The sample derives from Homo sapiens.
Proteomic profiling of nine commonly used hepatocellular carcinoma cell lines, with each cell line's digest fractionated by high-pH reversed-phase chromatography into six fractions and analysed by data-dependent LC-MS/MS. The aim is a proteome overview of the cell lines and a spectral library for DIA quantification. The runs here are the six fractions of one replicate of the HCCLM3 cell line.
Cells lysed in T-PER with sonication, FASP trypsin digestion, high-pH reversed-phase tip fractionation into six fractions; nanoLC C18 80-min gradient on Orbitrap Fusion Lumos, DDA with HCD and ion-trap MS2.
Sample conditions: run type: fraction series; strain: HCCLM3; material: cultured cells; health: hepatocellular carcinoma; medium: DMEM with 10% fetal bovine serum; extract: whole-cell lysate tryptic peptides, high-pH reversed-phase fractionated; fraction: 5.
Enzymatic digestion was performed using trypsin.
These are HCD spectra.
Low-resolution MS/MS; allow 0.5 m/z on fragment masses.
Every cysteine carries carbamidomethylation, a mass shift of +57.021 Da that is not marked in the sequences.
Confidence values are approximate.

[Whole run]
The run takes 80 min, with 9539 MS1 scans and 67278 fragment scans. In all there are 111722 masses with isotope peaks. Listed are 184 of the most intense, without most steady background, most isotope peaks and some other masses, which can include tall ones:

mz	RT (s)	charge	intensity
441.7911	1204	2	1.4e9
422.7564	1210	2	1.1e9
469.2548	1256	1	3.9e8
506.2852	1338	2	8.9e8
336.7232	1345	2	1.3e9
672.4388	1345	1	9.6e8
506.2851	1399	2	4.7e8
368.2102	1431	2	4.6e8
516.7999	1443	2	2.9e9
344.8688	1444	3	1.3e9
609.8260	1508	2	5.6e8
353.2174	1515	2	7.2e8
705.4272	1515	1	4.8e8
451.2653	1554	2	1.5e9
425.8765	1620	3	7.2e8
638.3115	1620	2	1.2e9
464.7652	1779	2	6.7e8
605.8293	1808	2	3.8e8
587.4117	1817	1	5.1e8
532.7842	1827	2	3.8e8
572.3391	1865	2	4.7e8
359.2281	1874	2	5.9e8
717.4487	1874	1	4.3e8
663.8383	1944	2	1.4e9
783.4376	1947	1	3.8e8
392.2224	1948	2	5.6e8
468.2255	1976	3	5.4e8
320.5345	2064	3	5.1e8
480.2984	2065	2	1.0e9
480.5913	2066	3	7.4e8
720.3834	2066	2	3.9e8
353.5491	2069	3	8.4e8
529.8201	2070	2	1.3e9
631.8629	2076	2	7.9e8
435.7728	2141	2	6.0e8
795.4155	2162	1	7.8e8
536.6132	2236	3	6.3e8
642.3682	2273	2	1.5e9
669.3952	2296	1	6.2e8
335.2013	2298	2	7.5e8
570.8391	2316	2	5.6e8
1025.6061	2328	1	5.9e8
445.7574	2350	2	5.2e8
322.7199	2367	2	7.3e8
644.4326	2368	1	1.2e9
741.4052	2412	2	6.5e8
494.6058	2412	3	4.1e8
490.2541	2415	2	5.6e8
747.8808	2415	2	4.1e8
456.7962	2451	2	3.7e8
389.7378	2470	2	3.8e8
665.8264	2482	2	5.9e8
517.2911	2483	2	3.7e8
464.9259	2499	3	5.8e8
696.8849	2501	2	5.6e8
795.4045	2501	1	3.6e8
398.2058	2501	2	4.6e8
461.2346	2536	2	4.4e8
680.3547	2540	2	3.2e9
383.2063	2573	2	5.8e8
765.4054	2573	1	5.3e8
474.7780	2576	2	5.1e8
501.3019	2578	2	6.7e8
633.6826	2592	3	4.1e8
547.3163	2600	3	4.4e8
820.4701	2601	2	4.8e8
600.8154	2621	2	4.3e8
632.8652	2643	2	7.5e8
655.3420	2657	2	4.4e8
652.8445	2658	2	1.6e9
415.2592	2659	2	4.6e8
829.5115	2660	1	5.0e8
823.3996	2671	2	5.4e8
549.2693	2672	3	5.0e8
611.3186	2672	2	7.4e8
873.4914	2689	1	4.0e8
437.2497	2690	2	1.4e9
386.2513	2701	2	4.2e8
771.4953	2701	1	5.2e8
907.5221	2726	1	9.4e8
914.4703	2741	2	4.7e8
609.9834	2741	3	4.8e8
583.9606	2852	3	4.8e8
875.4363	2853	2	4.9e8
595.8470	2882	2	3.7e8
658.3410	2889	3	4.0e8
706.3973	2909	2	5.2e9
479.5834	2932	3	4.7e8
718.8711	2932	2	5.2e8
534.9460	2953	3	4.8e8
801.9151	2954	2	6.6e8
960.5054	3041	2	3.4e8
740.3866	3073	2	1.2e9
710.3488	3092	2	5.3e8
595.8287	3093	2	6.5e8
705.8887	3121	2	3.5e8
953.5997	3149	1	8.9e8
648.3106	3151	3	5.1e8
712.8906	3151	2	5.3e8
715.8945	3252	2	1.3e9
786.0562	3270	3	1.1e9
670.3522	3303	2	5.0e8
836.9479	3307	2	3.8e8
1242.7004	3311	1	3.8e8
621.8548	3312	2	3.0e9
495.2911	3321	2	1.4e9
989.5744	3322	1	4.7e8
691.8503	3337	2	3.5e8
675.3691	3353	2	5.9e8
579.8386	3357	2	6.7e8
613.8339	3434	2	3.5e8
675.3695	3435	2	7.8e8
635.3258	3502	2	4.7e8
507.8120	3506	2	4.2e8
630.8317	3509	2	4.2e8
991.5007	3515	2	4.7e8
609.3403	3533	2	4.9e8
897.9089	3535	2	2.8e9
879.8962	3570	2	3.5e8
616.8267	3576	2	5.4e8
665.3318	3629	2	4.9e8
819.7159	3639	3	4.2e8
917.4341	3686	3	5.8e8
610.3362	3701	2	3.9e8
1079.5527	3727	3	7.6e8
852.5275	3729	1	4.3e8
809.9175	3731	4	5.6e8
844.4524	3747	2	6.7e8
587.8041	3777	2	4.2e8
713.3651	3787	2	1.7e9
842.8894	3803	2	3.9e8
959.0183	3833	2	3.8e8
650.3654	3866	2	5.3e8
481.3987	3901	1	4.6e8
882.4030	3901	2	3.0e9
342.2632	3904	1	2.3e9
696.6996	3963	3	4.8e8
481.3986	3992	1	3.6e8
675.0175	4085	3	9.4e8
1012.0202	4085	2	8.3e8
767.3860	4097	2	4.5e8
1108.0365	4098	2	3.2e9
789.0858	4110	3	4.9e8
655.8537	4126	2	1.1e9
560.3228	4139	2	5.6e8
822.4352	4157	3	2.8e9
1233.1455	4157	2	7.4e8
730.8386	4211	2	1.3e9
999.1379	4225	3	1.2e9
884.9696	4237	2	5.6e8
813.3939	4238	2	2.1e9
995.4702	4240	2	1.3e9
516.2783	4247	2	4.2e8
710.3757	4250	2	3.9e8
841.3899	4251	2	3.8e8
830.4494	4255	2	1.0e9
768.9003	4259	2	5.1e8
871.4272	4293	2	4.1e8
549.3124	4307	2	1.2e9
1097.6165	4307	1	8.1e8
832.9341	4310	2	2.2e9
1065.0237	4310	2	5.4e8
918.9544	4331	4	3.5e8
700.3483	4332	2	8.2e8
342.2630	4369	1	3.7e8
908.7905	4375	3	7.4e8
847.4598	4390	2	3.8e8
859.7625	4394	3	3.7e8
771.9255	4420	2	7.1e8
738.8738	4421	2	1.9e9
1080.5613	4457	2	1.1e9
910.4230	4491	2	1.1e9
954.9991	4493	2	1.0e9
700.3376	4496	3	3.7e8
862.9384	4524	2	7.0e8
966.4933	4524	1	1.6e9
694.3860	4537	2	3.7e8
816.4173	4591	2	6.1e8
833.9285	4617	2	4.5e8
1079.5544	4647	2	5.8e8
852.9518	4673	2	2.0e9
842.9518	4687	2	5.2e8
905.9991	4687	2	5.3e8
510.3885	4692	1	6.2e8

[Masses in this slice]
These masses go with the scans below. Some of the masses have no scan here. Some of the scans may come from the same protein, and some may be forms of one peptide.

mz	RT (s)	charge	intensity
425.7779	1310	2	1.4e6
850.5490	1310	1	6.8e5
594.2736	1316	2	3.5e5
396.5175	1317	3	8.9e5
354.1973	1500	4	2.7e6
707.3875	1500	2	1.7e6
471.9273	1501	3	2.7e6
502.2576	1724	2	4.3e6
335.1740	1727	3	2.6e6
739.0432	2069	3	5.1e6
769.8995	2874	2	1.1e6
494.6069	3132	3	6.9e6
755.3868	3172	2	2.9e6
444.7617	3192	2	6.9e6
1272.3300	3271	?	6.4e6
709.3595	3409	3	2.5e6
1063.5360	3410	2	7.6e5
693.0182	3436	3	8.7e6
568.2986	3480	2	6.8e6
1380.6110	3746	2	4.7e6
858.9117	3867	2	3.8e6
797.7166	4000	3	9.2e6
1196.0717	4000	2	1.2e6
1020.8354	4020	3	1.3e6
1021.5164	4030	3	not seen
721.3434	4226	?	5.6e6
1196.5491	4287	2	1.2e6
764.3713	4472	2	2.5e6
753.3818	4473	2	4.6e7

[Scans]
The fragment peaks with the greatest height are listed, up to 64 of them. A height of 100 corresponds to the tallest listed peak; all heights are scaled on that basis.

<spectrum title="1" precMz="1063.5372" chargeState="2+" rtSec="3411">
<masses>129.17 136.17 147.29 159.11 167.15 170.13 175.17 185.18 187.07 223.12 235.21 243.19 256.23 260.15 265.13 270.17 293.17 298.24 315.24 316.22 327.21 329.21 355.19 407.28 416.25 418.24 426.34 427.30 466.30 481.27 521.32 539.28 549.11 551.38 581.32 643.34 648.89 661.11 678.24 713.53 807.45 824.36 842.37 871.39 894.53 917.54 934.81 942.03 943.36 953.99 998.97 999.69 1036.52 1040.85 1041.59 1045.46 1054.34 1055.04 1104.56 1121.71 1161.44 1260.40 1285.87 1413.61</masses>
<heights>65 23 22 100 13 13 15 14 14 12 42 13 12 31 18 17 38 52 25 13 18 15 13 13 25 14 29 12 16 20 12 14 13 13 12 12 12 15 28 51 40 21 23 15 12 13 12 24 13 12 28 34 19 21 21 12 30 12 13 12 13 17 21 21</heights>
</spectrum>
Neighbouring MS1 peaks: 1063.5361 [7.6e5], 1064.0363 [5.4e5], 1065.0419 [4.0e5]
Fragment matches:
129.17  y1-H2O
147.29  y1
159.11  W immonium
243.19  y2-NH3
260.15  y2
265.13  a2
293.17  b2
416.25  y4
713.53  y7
824.36  b6-NH3
842.37  y8
917.54  y16 2+
1054.34  precursor-H2O 2+
1285.87  y12
1413.61  b11
Ranked matches:
- YEWKPHGAWEEPSLGVLK, probable, 90%
From: B-cell receptor CD22 (CD22, P20273)

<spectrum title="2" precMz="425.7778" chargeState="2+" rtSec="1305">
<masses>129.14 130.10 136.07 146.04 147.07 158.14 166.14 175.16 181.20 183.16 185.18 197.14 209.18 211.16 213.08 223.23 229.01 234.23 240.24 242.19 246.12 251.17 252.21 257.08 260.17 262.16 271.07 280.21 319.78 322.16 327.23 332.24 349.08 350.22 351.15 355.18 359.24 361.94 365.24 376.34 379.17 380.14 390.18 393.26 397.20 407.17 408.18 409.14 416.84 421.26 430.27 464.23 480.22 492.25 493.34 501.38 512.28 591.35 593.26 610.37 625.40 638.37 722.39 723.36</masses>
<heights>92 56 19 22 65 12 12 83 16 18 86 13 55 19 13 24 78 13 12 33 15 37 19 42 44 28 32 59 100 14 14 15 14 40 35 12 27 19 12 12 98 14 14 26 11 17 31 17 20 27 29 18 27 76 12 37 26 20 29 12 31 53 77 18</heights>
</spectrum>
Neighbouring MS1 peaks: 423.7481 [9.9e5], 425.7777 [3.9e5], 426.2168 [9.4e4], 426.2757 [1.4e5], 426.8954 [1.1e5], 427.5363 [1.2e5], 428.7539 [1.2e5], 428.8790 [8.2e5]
Fragment matches:
147.07  y1
185.18  a2
213.08  b2
242.19  y2-H2O
251.17  y5 2+
260.17  y2
319.78  y6 2+
322.16  a3
332.24  b3-H2O
350.22  b3
359.24  y3
376.34  y7 2+
416.84  precursor-H2O 2+
421.26  b4
430.27  y4
492.25  b5
493.34  b5 iso1
501.38  y5
591.35  b6
638.37  y6
Ranked matches:
- VIHAAVLK, confident, 99%
From: Rab3 GTPase-activating protein catalytic subunit (RAB3GAP1, Q15042)

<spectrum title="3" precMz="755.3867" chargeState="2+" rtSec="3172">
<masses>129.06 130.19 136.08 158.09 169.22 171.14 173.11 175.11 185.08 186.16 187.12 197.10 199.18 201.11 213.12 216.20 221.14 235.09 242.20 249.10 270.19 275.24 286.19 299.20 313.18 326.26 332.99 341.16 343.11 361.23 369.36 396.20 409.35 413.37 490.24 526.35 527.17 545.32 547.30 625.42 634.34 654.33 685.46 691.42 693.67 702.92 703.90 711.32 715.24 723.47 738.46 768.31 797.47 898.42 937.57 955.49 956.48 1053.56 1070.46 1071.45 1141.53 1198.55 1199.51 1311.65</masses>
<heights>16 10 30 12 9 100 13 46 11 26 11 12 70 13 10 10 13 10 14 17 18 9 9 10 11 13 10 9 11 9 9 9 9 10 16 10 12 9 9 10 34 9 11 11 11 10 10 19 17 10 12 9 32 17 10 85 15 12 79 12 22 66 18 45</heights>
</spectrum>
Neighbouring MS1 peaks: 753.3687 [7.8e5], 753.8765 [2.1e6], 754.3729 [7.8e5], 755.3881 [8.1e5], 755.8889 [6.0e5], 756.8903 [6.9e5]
Fragment matches:
136.08  Y immonium
158.09  y1-NH3
171.14  a2
175.11  y1
199.18  b2
341.16  a4
547.30  y4
634.34  y5
797.47  y6
898.42  y7
955.49  y8
956.48  y8 iso1
1070.46  y9
1071.45  y9 iso1
1141.53  y10
1198.55  y11
1199.51  y11 iso1
1311.65  y12
Ranked matches:
- VVLGAN(deam)GTYSCLVR, confident, 99%
From: CD276 antigen (CD276, Q5ZPR3)

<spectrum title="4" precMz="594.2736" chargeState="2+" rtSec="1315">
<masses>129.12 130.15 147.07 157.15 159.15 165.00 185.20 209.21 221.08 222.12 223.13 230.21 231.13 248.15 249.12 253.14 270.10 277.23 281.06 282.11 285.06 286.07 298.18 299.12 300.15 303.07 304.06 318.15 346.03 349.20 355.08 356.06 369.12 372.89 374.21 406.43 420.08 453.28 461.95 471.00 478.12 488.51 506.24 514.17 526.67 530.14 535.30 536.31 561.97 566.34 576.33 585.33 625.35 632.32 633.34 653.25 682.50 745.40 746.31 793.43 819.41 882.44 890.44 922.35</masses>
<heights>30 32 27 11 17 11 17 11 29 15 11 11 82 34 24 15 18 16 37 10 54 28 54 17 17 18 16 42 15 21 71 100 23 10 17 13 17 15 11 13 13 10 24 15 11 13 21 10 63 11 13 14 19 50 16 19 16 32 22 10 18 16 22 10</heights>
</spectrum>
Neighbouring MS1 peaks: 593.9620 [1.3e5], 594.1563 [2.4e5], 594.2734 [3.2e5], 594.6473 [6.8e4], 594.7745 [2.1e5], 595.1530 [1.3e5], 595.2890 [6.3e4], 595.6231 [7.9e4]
Fragment matches:
129.12  y1-H2O
147.07  y1
159.15  W immonium
231.13  y2-NH3
248.15  y2
270.10  a2
298.18  b2
349.20  y3
369.12  b3
506.24  b4
535.30  y4
585.33  precursor-H2O 2+
653.25  b5
819.41  y6
890.44  y7
922.35  b7-H2O
Ranked matches:
- CHAHFWTTK, confident, 99%
From: Retinol dehydrogenase 10 (RDH10, Q8IZV5)

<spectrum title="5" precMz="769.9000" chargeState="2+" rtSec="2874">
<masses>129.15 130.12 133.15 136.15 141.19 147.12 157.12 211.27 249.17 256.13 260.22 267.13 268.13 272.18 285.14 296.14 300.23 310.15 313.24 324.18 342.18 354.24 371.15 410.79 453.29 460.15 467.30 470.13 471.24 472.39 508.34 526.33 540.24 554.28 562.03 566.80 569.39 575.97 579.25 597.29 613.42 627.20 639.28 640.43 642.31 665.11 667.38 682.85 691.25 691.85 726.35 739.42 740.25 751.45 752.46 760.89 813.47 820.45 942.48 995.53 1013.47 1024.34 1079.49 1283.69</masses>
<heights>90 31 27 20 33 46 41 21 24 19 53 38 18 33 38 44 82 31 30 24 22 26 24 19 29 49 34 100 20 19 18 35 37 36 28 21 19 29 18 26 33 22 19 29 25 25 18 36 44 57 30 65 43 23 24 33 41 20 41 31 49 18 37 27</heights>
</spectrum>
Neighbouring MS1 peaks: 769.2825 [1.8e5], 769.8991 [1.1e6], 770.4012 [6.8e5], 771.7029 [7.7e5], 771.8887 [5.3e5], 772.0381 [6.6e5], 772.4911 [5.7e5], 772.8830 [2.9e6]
Fragment matches:
129.15  a2
147.12  y1
157.12  b2
256.13  b3
260.22  y2
313.24  b4
371.15  y3-H2O
460.15  b5
508.34  y4-H2O
526.33  y4
540.24  y9 2+
569.39  a6
575.97  b11 2+
579.25  b6-H2O
597.29  b6
613.42  y5
640.43  b12 2+
642.31  y11 2+
691.85  y12 2+
726.35  b7 or y6
760.89  precursor-H2O 2+
813.47  y7
942.48  y8
995.53  b10-H2O
1013.47  b10
1079.49  y9
1283.69  y11
Ranked matches:
- GVVGFHESLSHELK, confident, 99%
From: Retinol dehydrogenase 10 (RDH10, Q8IZV5)

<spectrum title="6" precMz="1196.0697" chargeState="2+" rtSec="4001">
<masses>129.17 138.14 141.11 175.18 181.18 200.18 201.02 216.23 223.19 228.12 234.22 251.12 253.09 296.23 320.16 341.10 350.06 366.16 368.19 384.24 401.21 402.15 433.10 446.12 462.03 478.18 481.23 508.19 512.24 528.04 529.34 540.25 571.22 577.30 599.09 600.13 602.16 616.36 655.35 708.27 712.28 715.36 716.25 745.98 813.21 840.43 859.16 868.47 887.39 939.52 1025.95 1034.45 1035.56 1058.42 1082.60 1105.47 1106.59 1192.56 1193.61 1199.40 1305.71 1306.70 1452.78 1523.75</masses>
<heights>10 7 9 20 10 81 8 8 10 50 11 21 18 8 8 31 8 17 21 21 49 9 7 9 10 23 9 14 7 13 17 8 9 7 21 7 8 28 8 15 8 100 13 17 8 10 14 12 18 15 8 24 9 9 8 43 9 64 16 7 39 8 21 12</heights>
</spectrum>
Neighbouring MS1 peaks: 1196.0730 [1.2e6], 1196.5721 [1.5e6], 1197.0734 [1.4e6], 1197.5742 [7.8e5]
Fragment matches:
175.18  y1
200.18  a2
228.12  b2
341.10  b3
384.24  y3-NH3
401.21  y3
402.15  y3 iso1
478.18  b4
512.24  y4-NH3
529.34  y4
616.36  y5
708.27  b6
715.36  y6
716.25  y6 iso1
840.43  a7
868.47  b7
887.39  y8
939.52  b8
1025.95  y18 2+
1034.45  y9
1035.56  y9 iso1
1058.42  a9
1082.60  y19 2+
1105.47  y10
1106.59  y10 iso1
1192.56  y11
1193.61  y11 iso1
1199.40  b10
1305.71  y12
1306.70  y12 iso1
1452.78  y13
1523.75  y14
Ranked matches:
- NILHDDCAFLSAFGDVSKPER, confident, 99%
From: Endoplasmic reticulum resident protein 44 (ERP44, Q9BS26)

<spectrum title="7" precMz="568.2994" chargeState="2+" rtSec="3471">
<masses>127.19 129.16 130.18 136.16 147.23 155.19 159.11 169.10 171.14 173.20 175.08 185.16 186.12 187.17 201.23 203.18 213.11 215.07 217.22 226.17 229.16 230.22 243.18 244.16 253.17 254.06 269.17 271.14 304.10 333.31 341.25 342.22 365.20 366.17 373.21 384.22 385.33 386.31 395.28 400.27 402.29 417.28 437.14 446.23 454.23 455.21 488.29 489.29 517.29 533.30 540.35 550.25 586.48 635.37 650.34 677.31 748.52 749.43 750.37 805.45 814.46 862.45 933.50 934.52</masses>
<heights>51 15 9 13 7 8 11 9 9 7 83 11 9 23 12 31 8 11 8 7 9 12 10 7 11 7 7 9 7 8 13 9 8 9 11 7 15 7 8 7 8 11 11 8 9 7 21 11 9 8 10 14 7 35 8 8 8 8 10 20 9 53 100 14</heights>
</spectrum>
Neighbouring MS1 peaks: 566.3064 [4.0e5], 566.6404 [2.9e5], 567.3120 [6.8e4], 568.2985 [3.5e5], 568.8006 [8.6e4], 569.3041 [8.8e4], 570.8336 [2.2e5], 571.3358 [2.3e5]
Fragment matches:
175.08  y1 or a2
185.16  b2-H2O
203.18  b2
304.10  y2
400.27  y3-NH3
417.28  y3
488.29  y4
635.37  y5
748.52  y6
805.45  y7
814.46  b9-H2O
862.45  y8
933.50  y9
934.52  y9 iso1
Ranked matches:
- AMAGGLFAIER, confident, 99%
From: N-acetylgalactosaminyltransferase 7 (GALNT7, Q86SF2)

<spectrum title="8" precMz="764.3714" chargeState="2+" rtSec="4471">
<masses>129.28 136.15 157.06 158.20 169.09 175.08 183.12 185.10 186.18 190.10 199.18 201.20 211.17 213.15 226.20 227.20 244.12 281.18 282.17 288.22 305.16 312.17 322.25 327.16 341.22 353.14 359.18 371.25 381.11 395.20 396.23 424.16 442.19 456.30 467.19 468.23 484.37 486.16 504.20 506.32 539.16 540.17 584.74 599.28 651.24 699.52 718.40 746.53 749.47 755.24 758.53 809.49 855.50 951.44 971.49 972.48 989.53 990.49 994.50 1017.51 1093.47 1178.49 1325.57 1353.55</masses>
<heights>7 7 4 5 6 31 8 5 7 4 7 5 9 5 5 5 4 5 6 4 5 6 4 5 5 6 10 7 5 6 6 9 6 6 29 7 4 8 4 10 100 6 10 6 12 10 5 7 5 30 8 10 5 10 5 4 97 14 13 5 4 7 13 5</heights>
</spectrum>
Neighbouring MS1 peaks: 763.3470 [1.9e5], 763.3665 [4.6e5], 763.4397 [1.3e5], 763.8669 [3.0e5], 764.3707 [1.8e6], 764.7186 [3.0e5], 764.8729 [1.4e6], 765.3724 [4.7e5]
Fragment matches:
157.06  y1-H2O
169.09  b2-NH3
175.08  y1
186.18  b2
305.16  y2-NH3
322.25  y2
424.16  b4
504.20  y4-H2O
539.16  b5
540.17  b5 iso1
755.24  precursor-H2O 2+
971.49  y9-H2O
989.53  y9
990.49  y9 iso1
1093.47  b11
1325.57  y12-NH3 or a13
1353.55  b13
Ranked matches:
- GQSEDPGSLLSLFR + a sodium ion in place of a proton (+21.982 Da) (site open), possible, 40%
From: Amino acid transporter heavy chain SLC3A2 (SLC3A2, P08195), if the peptide is right

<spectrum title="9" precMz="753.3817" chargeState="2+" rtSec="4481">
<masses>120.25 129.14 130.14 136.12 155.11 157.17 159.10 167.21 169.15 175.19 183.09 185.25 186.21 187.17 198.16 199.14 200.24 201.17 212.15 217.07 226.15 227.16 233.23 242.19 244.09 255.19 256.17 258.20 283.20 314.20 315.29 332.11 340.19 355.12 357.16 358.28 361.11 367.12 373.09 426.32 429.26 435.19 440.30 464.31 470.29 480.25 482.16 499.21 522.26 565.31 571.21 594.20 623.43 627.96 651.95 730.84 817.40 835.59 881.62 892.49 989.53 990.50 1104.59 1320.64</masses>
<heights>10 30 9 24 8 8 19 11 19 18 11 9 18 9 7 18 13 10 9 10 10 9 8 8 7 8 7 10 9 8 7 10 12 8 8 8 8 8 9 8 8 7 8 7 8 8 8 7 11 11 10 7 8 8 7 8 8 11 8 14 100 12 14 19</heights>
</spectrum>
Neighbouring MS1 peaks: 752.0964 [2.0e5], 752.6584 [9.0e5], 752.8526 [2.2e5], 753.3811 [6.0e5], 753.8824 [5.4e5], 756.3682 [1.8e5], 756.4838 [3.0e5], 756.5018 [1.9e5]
Fragment matches:
157.17  y1-H2O
169.15  b2-NH3
175.19  y1
186.21  b2
255.19  b3-H2O
435.19  y3
499.21  b5-H2O
522.26  y4
651.95  y12-H2O 2+
817.40  y7-H2O
835.59  y7
892.49  y8
989.53  y9
990.50  y9 iso1
1104.59  y10
1320.64  y12
Ranked matches:
- GQSEDPGSLLSLFR, confident, 99%
From: Amino acid transporter heavy chain SLC3A2 (SLC3A2, P08195)

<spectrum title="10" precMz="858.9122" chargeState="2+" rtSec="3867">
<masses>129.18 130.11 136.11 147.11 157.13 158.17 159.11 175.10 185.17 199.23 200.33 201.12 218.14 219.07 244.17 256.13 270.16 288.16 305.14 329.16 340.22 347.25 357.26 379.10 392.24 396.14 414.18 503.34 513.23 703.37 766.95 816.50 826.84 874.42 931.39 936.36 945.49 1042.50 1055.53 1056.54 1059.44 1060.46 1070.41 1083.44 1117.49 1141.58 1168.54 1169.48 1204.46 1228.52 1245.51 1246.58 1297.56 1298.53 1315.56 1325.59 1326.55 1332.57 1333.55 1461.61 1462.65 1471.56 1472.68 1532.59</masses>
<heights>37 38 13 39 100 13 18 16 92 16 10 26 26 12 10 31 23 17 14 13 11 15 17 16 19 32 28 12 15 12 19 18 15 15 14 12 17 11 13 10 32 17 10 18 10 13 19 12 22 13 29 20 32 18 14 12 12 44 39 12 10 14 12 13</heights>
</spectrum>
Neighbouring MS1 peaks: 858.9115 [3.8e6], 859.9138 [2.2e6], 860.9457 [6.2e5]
Fragment matches: -
Ranked matches: none found

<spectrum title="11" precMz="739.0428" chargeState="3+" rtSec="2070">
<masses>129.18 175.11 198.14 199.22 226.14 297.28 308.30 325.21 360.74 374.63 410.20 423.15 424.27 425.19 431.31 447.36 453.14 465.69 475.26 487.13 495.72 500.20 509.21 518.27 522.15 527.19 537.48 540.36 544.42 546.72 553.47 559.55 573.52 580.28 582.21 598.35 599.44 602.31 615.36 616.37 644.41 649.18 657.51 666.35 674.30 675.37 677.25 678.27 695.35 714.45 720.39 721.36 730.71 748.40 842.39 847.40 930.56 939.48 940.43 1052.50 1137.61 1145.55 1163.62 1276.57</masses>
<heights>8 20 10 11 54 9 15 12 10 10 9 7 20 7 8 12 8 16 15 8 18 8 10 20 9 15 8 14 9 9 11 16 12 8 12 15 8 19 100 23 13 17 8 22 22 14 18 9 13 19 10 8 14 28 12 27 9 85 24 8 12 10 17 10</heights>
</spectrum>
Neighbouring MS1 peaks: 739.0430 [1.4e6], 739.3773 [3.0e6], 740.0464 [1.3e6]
Fragment matches:
175.11  y1
308.30  y7 2+
374.63  b7 2+
424.27  b8 2+
447.36  y5
518.27  y6
522.15  b5-H2O
540.36  b5
559.55  y17 3+
615.36  y7
616.37  y7 iso1
677.25  b6
678.27  b6 iso1
714.45  y8
720.39  a7
748.40  b7
842.39  y9
847.40  b8
939.48  y10
940.43  y10 iso1
1052.50  y11
1145.55  b11-H2O
1163.62  b11 or y12-NH3
1276.57  b12
Ranked matches:
- SDVTHHAVTSQLPQVPAGAGSR, confident, 99%
From: E3 ubiquitin-protein ligase HECTD1 (HECTD1, Q9ULT8)

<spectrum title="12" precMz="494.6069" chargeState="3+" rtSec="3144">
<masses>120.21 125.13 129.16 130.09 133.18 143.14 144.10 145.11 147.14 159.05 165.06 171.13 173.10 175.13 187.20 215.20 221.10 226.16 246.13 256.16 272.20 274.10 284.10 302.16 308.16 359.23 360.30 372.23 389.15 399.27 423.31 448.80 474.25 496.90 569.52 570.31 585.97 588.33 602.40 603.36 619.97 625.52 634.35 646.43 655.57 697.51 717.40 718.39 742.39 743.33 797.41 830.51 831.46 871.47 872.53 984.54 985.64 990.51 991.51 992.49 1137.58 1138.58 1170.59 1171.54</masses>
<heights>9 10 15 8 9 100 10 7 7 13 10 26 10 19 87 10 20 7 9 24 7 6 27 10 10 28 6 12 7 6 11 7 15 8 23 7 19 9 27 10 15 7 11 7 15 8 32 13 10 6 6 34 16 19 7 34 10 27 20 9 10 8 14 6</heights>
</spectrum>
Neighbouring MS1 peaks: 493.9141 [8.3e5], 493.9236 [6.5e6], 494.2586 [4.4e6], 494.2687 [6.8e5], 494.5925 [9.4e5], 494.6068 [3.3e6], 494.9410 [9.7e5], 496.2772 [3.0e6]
Fragment matches:
120.21  F immonium
129.16  y1-H2O
175.13  b2
226.16  y2-H2O
246.13  b3
496.90  b10 2+
619.97  b12 2+
797.41  y7
Ranked matches:
- SSAPSRVPPLFVPQ, probable, 90%
- TIPWLEDRVPQK, unlikely, 5%
Another sequence also explains some of the peaks.
From: Protein mono-ADP-ribosyltransferase PARP12 (PARP12, Q9H0J9)

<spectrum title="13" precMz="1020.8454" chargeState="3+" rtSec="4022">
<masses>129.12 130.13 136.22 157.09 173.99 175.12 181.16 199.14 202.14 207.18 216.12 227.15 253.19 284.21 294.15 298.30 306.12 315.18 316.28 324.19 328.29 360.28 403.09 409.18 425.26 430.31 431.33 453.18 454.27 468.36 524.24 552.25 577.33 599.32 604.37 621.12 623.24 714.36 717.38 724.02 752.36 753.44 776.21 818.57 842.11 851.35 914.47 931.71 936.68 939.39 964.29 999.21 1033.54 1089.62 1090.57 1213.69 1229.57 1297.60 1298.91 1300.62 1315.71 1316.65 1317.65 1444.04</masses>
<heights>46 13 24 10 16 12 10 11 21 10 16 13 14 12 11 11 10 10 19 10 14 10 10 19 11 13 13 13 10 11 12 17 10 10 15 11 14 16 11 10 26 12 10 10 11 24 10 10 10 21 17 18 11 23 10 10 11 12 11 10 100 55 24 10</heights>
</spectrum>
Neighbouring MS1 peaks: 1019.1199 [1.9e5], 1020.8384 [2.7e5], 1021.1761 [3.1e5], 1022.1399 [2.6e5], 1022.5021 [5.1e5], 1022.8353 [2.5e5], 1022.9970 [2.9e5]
Fragment matches:
136.22  Y immonium
157.09  y1-H2O
175.12  y1
315.18  y3-H2O
409.18  a4
524.24  a5
552.25  b5
604.37  y6
623.24  b6
717.38  y7
752.36  b7
753.44  b7 iso1
818.57  y8
851.35  b8
1089.62  y11
1090.57  y11 iso1
1315.71  y13
1316.65  y13 iso1
Ranked matches:
- VEAHDAEVLCLEYSKPETGLTLLASASR picked at isotope +1, probable, 90%
From: WD repeat-containing protein 62 (WDR62, O43379)

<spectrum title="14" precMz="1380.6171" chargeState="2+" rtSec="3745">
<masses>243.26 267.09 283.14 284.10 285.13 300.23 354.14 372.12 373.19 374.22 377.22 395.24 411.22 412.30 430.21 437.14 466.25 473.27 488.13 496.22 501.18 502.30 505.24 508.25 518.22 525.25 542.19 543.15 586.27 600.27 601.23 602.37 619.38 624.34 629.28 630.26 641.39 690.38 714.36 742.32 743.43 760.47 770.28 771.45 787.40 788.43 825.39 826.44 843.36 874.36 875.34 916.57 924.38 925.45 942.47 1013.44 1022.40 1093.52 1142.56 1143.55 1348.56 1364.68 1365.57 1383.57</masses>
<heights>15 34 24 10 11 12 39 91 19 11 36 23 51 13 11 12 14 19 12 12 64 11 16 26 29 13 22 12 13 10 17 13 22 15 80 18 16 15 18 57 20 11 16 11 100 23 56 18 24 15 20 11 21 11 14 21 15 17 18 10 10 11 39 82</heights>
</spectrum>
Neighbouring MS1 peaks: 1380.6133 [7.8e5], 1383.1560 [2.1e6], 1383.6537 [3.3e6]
Fragment matches: -
Ranked matches: unidentified

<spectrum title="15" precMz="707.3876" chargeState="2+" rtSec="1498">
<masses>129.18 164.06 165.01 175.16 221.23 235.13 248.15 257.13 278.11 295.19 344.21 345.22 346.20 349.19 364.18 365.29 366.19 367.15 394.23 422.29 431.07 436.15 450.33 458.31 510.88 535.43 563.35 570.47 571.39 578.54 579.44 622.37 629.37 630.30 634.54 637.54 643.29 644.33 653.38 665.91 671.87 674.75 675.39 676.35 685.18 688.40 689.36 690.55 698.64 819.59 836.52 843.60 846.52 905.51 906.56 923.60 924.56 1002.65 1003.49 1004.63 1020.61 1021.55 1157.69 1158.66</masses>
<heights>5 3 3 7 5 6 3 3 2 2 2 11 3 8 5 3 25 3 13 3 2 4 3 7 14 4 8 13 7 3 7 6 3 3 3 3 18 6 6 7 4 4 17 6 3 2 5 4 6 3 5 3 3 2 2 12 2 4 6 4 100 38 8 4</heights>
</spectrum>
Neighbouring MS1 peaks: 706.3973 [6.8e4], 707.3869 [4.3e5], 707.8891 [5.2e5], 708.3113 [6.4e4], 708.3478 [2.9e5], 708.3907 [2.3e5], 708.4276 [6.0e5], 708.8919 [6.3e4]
Fragment matches:
129.18  b2
175.16  y1
257.13  b3
345.22  y3
366.19  a4
394.23  b4
458.31  y4
510.88  y9 2+
570.47  y10-H2O 2+
571.39  y5
579.44  y10 2+
643.29  y11 2+
671.87  y12 2+
688.40  b7-H2O
689.36  b7-NH3
819.59  y7-NH3
836.52  y7
905.51  y8-H2O
906.56  y8-NH3
923.60  y8
924.56  y8 iso1
1002.65  y9-H2O
1020.61  y9
1021.55  y9 iso1
1157.69  y10
1158.66  y10 iso1
Ranked matches:
- AGQHPSQHLIGLR, confident, 99%
From: Vezatin (VEZT, Q9HBM0)

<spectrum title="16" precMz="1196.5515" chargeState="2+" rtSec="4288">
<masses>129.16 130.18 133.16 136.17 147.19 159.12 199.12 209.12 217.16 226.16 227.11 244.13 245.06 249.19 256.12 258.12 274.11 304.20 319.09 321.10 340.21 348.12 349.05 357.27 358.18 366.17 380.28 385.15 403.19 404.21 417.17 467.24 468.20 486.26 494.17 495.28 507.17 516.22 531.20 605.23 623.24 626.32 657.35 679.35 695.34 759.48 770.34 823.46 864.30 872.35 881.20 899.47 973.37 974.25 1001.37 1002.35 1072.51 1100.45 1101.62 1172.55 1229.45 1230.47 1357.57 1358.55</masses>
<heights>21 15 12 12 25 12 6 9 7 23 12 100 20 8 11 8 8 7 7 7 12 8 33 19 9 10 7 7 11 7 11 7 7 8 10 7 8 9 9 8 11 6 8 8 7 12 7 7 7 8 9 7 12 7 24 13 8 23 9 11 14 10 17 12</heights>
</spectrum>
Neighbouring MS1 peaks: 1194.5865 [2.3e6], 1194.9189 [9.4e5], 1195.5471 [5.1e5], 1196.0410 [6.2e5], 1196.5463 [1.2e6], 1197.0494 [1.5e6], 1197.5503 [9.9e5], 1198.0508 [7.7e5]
Fragment matches:
129.16  y1-H2O
136.17  Y immonium
147.19  y1
159.12  W immonium
226.16  y2-H2O
244.13  y2
321.10  a3
340.21  y3-NH3
349.05  b3
357.27  y3
468.20  y4-H2O
486.26  y4
507.17  a4
605.23  b5-NH3
679.35  b11 2+
759.48  y7
864.30  b7
872.35  y8
973.37  a8
1001.37  b8
1002.35  b8 iso1
1072.51  a9
1100.45  b9
1101.62  b9 iso1
1229.45  b10
1230.47  b10 iso1
1357.57  b11
1358.55  b11 iso1
Ranked matches:
- MGCWSIEHVEQYLGTDELPK, confident, 99%
From: E3 ubiquitin-protein ligase HECTD1 (HECTD1, Q9ULT8)

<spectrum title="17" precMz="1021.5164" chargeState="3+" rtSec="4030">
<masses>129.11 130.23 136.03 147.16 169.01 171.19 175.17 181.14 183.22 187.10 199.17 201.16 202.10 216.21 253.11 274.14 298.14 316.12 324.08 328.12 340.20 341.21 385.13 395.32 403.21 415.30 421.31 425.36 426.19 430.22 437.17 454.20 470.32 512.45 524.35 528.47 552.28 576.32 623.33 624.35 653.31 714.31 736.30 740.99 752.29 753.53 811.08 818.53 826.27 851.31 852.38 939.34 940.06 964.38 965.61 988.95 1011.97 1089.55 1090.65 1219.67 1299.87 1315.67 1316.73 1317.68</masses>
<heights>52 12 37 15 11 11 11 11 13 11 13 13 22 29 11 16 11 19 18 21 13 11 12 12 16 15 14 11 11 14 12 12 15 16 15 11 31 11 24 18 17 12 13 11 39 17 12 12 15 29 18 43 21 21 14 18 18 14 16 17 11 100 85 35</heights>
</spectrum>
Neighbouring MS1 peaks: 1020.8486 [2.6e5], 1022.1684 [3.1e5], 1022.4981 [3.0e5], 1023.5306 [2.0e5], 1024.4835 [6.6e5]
Fragment matches:
136.03  Y immonium
175.17  y1
201.16  a2
316.12  y3-NH3
403.21  y4-NH3
437.17  b4
552.28  b5
623.33  b6
752.29  b7
818.53  y8
851.31  b8
852.38  b8 iso1
964.38  b9
1089.55  y11
1315.67  y13
1316.73  y13 iso1
Ranked matches:
- VEAHDAEVLCLEYSKPETGLTLLASASR picked at isotope +3, probable, 90%
From: WD repeat-containing protein 62 (WDR62, O43379)

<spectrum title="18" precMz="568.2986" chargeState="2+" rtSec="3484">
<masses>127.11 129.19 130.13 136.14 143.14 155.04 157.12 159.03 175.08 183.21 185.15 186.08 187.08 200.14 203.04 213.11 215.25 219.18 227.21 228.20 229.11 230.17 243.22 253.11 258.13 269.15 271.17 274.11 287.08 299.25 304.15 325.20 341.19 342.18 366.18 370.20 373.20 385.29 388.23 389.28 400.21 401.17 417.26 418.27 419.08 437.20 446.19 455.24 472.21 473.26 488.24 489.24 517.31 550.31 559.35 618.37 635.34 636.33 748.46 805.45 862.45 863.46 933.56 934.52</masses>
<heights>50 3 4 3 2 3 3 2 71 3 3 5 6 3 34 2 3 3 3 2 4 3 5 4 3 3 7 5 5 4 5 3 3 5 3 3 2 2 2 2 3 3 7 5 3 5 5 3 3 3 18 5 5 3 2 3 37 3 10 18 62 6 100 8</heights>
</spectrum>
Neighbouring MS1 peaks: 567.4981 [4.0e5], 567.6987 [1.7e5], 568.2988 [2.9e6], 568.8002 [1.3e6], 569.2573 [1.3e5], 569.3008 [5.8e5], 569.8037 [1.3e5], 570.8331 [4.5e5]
The same precursor as scan 7 and at about the same time. Recurring here: scan 7's y2, y3, y4, y5, y6, y7, y8 and y9.
Fragment matches:
157.12  y1-H2O
175.08  y1 or a2
185.15  b2-H2O
203.04  b2
274.11  b3
287.08  y2-NH3
304.15  y2
370.20  b5-H2O
388.23  b5
400.21  y3-NH3
417.26  y3
488.24  y4
489.24  y4 iso1
618.37  y5-NH3
635.34  y5
636.33  y5 iso1
748.46  y6
805.45  y7
862.45  y8
863.46  y8 iso1
933.56  y9
934.52  y9 iso1
Ranked matches:
- AMAGGLFAIER, confident, 99%
From: N-acetylgalactosaminyltransferase 7 (GALNT7, Q86SF2)

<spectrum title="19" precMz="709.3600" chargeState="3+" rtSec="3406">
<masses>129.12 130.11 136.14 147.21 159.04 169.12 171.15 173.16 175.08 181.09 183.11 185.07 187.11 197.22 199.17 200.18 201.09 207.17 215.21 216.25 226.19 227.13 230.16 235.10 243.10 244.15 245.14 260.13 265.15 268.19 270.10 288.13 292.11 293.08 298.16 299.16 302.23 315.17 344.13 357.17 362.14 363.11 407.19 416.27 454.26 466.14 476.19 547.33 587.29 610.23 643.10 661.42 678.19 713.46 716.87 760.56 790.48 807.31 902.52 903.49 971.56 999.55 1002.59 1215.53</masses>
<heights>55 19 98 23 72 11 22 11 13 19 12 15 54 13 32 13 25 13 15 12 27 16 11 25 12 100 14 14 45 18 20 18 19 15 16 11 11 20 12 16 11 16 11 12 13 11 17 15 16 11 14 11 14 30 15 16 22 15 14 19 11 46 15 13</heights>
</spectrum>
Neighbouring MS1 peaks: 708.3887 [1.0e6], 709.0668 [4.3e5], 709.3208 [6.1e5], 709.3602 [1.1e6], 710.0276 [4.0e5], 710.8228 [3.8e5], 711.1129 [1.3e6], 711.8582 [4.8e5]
The same neutral mass as scan 1, at another charge and at about the same time. Shared peaks include scan 1's y1, y2, y4 and y7.
Fragment matches:
129.12  y1-H2O
136.14  Y immonium
147.21  y1
159.04  W immonium
243.10  y2-NH3
260.13  y2
265.15  a2
416.27  y4
643.10  b10 2+ or y12 2+
713.46  y7
760.56  y14 2+
790.48  b13-H2O 2+
971.56  y9
Ranked matches:
- YEWKPHGAWEEPSLGVLK, confident, 99%
From: B-cell receptor CD22 (CD22, P20273)

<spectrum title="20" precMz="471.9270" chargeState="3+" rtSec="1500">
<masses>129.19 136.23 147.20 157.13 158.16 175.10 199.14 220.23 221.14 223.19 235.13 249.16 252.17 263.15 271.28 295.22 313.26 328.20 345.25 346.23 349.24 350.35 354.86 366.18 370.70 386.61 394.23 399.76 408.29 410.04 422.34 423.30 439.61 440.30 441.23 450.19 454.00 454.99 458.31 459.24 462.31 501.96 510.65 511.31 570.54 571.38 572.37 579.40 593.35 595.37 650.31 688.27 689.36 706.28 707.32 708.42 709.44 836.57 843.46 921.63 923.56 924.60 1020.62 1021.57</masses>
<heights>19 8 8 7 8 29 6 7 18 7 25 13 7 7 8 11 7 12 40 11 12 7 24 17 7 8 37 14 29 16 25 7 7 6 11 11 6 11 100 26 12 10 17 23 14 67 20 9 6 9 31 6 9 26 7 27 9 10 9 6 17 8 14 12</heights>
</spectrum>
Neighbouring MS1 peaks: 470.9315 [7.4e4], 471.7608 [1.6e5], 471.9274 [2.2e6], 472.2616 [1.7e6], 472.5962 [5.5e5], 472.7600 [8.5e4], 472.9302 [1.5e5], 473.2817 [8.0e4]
Same neutral mass as scan 15, in a different charge state and at about the same time. Shared peaks include that scan's y1, y3, y4, y5, y7, y8, y9 and y10 2+.
Fragment matches:
129.19  b2 or b3 2+
157.13  y1-H2O
175.10  y1
271.28  y2-NH3
328.20  y3-NH3
345.25  y3
354.86  y6 2+
366.18  a4
386.61  y10 3+
394.23  b4
422.34  b8 2+
440.30  y4-H2O
458.31  y4
459.24  y4 iso1
462.31  y8 2+
501.96  y9-H2O 2+
570.54  y10-H2O 2+
571.38  y5
572.37  y5 iso1
579.40  y10 2+
688.27  b7-H2O
689.36  b7-NH3
706.28  b7
707.32  b7 iso1
708.42  y6
709.44  y6 iso1
836.57  y7
843.46  b8
923.56  y8
924.60  y8 iso1
1020.62  y9
Ranked matches:
- AGQHPSQHLIGLR, confident, 99%
From: Vezatin (VEZT, Q9HBM0)

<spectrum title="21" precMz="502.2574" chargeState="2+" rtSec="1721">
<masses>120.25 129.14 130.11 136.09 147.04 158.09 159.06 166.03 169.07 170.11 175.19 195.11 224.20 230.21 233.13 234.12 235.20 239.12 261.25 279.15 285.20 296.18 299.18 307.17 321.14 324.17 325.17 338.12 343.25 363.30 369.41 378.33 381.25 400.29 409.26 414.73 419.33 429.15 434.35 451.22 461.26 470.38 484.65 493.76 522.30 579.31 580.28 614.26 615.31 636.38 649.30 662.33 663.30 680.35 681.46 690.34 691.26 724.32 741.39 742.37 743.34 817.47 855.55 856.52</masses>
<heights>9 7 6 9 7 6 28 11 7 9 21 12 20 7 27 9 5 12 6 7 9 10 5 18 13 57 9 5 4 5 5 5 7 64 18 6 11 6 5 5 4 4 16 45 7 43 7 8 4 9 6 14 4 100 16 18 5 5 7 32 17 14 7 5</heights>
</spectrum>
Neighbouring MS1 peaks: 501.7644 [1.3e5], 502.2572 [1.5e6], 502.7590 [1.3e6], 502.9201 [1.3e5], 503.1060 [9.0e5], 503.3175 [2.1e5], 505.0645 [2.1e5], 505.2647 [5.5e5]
Fragment matches:
136.09  Y immonium
158.09  y1-NH3
175.19  y1
296.18  a2
307.17  b2-NH3
321.14  y2-NH3
324.17  b2
338.12  y2
400.29  y7-H2O 2+
409.26  y7 2+
434.35  y3-NH3
451.22  y3
522.30  y4
579.31  y5
580.28  y5 iso1
680.35  y6
681.46  y6 iso1
817.47  y7
Ranked matches:
- WHTGALYR, confident, 99%
From: Amino acid transporter heavy chain SLC3A2 (SLC3A2, P08195)

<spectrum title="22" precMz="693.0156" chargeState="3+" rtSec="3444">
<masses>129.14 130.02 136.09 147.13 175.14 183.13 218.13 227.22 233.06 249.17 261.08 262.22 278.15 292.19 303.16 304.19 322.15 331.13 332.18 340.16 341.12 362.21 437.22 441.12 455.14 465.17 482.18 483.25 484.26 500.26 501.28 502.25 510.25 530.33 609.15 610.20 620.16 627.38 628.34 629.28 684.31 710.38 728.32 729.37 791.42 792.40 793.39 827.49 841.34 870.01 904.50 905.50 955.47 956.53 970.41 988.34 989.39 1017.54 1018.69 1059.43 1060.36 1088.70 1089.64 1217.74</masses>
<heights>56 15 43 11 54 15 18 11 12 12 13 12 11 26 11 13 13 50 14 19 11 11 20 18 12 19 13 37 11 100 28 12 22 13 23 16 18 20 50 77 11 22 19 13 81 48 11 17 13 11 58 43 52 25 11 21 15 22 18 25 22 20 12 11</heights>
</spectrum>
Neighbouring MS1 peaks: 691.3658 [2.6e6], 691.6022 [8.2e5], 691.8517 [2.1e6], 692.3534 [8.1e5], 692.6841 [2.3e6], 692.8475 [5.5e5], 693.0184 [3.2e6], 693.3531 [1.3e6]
Fragment matches:
136.09  Y immonium
175.14  y1
322.15  b3-H2O
340.16  b3
441.12  b4
500.26  y4
501.28  y4 iso1
530.33  b10 2+
609.15  b6-H2O or y10 2+
627.38  b6
628.34  y5
710.38  b7-H2O
728.32  b7
791.42  y6
792.40  y6 iso1
841.34  b8-H2O
904.50  y7
905.50  y7 iso1
970.41  b9-H2O
988.34  b9
989.39  b9 iso1
1017.54  y8
1018.69  y8 iso1
1059.43  b10
1088.70  y9
1089.64  y9 iso1
1217.74  y10
Ranked matches:
- DSHTSVTMEALLYKPIDR picked at isotope +1, probable, 90%
From: Active breakpoint cluster region-related protein (ABR, Q12979)

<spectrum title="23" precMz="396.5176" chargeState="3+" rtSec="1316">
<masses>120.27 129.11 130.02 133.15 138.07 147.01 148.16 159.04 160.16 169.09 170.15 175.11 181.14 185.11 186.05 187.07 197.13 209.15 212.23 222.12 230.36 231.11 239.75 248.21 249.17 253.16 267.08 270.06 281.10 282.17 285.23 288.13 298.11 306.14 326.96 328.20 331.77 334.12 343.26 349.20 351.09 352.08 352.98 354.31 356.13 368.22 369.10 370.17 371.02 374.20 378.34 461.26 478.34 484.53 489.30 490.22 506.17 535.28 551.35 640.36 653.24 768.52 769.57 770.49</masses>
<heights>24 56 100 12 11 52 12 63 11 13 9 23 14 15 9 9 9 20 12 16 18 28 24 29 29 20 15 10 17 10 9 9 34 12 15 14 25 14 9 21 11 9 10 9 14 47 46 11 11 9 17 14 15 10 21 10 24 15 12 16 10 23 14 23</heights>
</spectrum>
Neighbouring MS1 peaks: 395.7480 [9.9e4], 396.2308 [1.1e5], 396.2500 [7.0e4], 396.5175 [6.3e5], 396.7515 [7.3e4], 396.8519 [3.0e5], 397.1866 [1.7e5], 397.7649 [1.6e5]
The same neutral mass as scan 4, in a different charge state and at about the same time. Shared peaks include that scan's b2, b4, b5, y1, y2, y3 and y4.
Fragment matches:
129.11  y1-H2O
147.01  y1
159.04  W immonium
185.11  b3 2+
231.11  y2-NH3
248.21  y2
270.06  a2
298.11  b2
349.20  y3
351.09  b3-H2O
506.17  b4
535.28  y4
653.24  b5
Ranked matches:
- CHAHFWTTK, confident, 99%
From: Retinol dehydrogenase 10 (RDH10, Q8IZV5)

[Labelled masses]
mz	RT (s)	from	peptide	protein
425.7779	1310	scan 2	VIHAAVLK	RAB3GAP1
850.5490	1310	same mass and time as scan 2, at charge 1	VIHAAVLK	RAB3GAP1
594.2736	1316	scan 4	CHAHFWTTK	RDH10
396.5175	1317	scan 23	CHAHFWTTK	RDH10
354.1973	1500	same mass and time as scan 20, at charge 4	AGQHPSQHLIGLR	VEZT
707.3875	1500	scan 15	AGQHPSQHLIGLR	VEZT
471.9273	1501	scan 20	AGQHPSQHLIGLR	VEZT
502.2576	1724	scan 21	WHTGALYR	SLC3A2
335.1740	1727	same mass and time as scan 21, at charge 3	WHTGALYR	SLC3A2
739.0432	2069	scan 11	SDVTHHAVTSQLPQVPAGAGSR	HECTD1
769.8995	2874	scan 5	GVVGFHESLSHELK	RDH10
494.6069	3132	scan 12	SSAPSRVPPLFVPQ	PARP12
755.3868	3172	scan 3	VVLGAN(deam)GTYSCLVR	CD276
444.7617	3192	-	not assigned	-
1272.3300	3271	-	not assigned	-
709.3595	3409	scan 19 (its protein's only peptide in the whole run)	YEWKPHGAWEEPSLGVLK	CD22 (rests on one peptide)
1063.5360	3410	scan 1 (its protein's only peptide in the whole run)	YEWKPHGAWEEPSLGVLK	CD22 (rests on one peptide)
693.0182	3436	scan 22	DSHTSVTMEALLYKPIDR picked at isotope +1	ABR
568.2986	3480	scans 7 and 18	AMAGGLFAIER	GALNT7
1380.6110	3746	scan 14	not assigned	-
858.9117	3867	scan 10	not assigned	-
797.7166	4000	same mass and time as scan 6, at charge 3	NILHDDCAFLSAFGDVSKPER	ERP44
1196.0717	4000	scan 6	NILHDDCAFLSAFGDVSKPER	ERP44
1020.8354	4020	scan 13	VEAHDAEVLCLEYSKPETGLTLLASASR picked at isotope +1	WDR62
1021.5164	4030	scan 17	VEAHDAEVLCLEYSKPETGLTLLASASR picked at isotope +3	WDR62
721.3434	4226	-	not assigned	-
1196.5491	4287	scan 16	MGCWSIEHVEQYLGTDELPK	HECTD1
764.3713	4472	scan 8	GQSEDPGSLLSLFR and a sodium ion in place of a proton (+21.982 Da), position not fixed by the fragments (only a guess)	SLC3A2, if the peptide is right
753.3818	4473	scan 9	GQSEDPGSLLSLFR	SLC3A2

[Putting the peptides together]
- Scans 4, 5 and 23: 2 peptides of Retinol dehydrogenase 10 (RDH10, Q8IZV5). These scans cover residues 170-178 and 216-229 of its 341 residues.
- Scans 9 and 21: 2 peptides of Amino acid transporter heavy chain SLC3A2 (SLC3A2, P08195). These scans cover residues 219-226 and 511-524 of its 630 residues. Scan 8 may belong here too.
- Scans 11 and 16: 2 peptides of E3 ubiquitin-protein ligase HECTD1 (HECTD1, Q9ULT8). These scans cover residues 1720-1741 and 1891-1910 of its 2610 residues.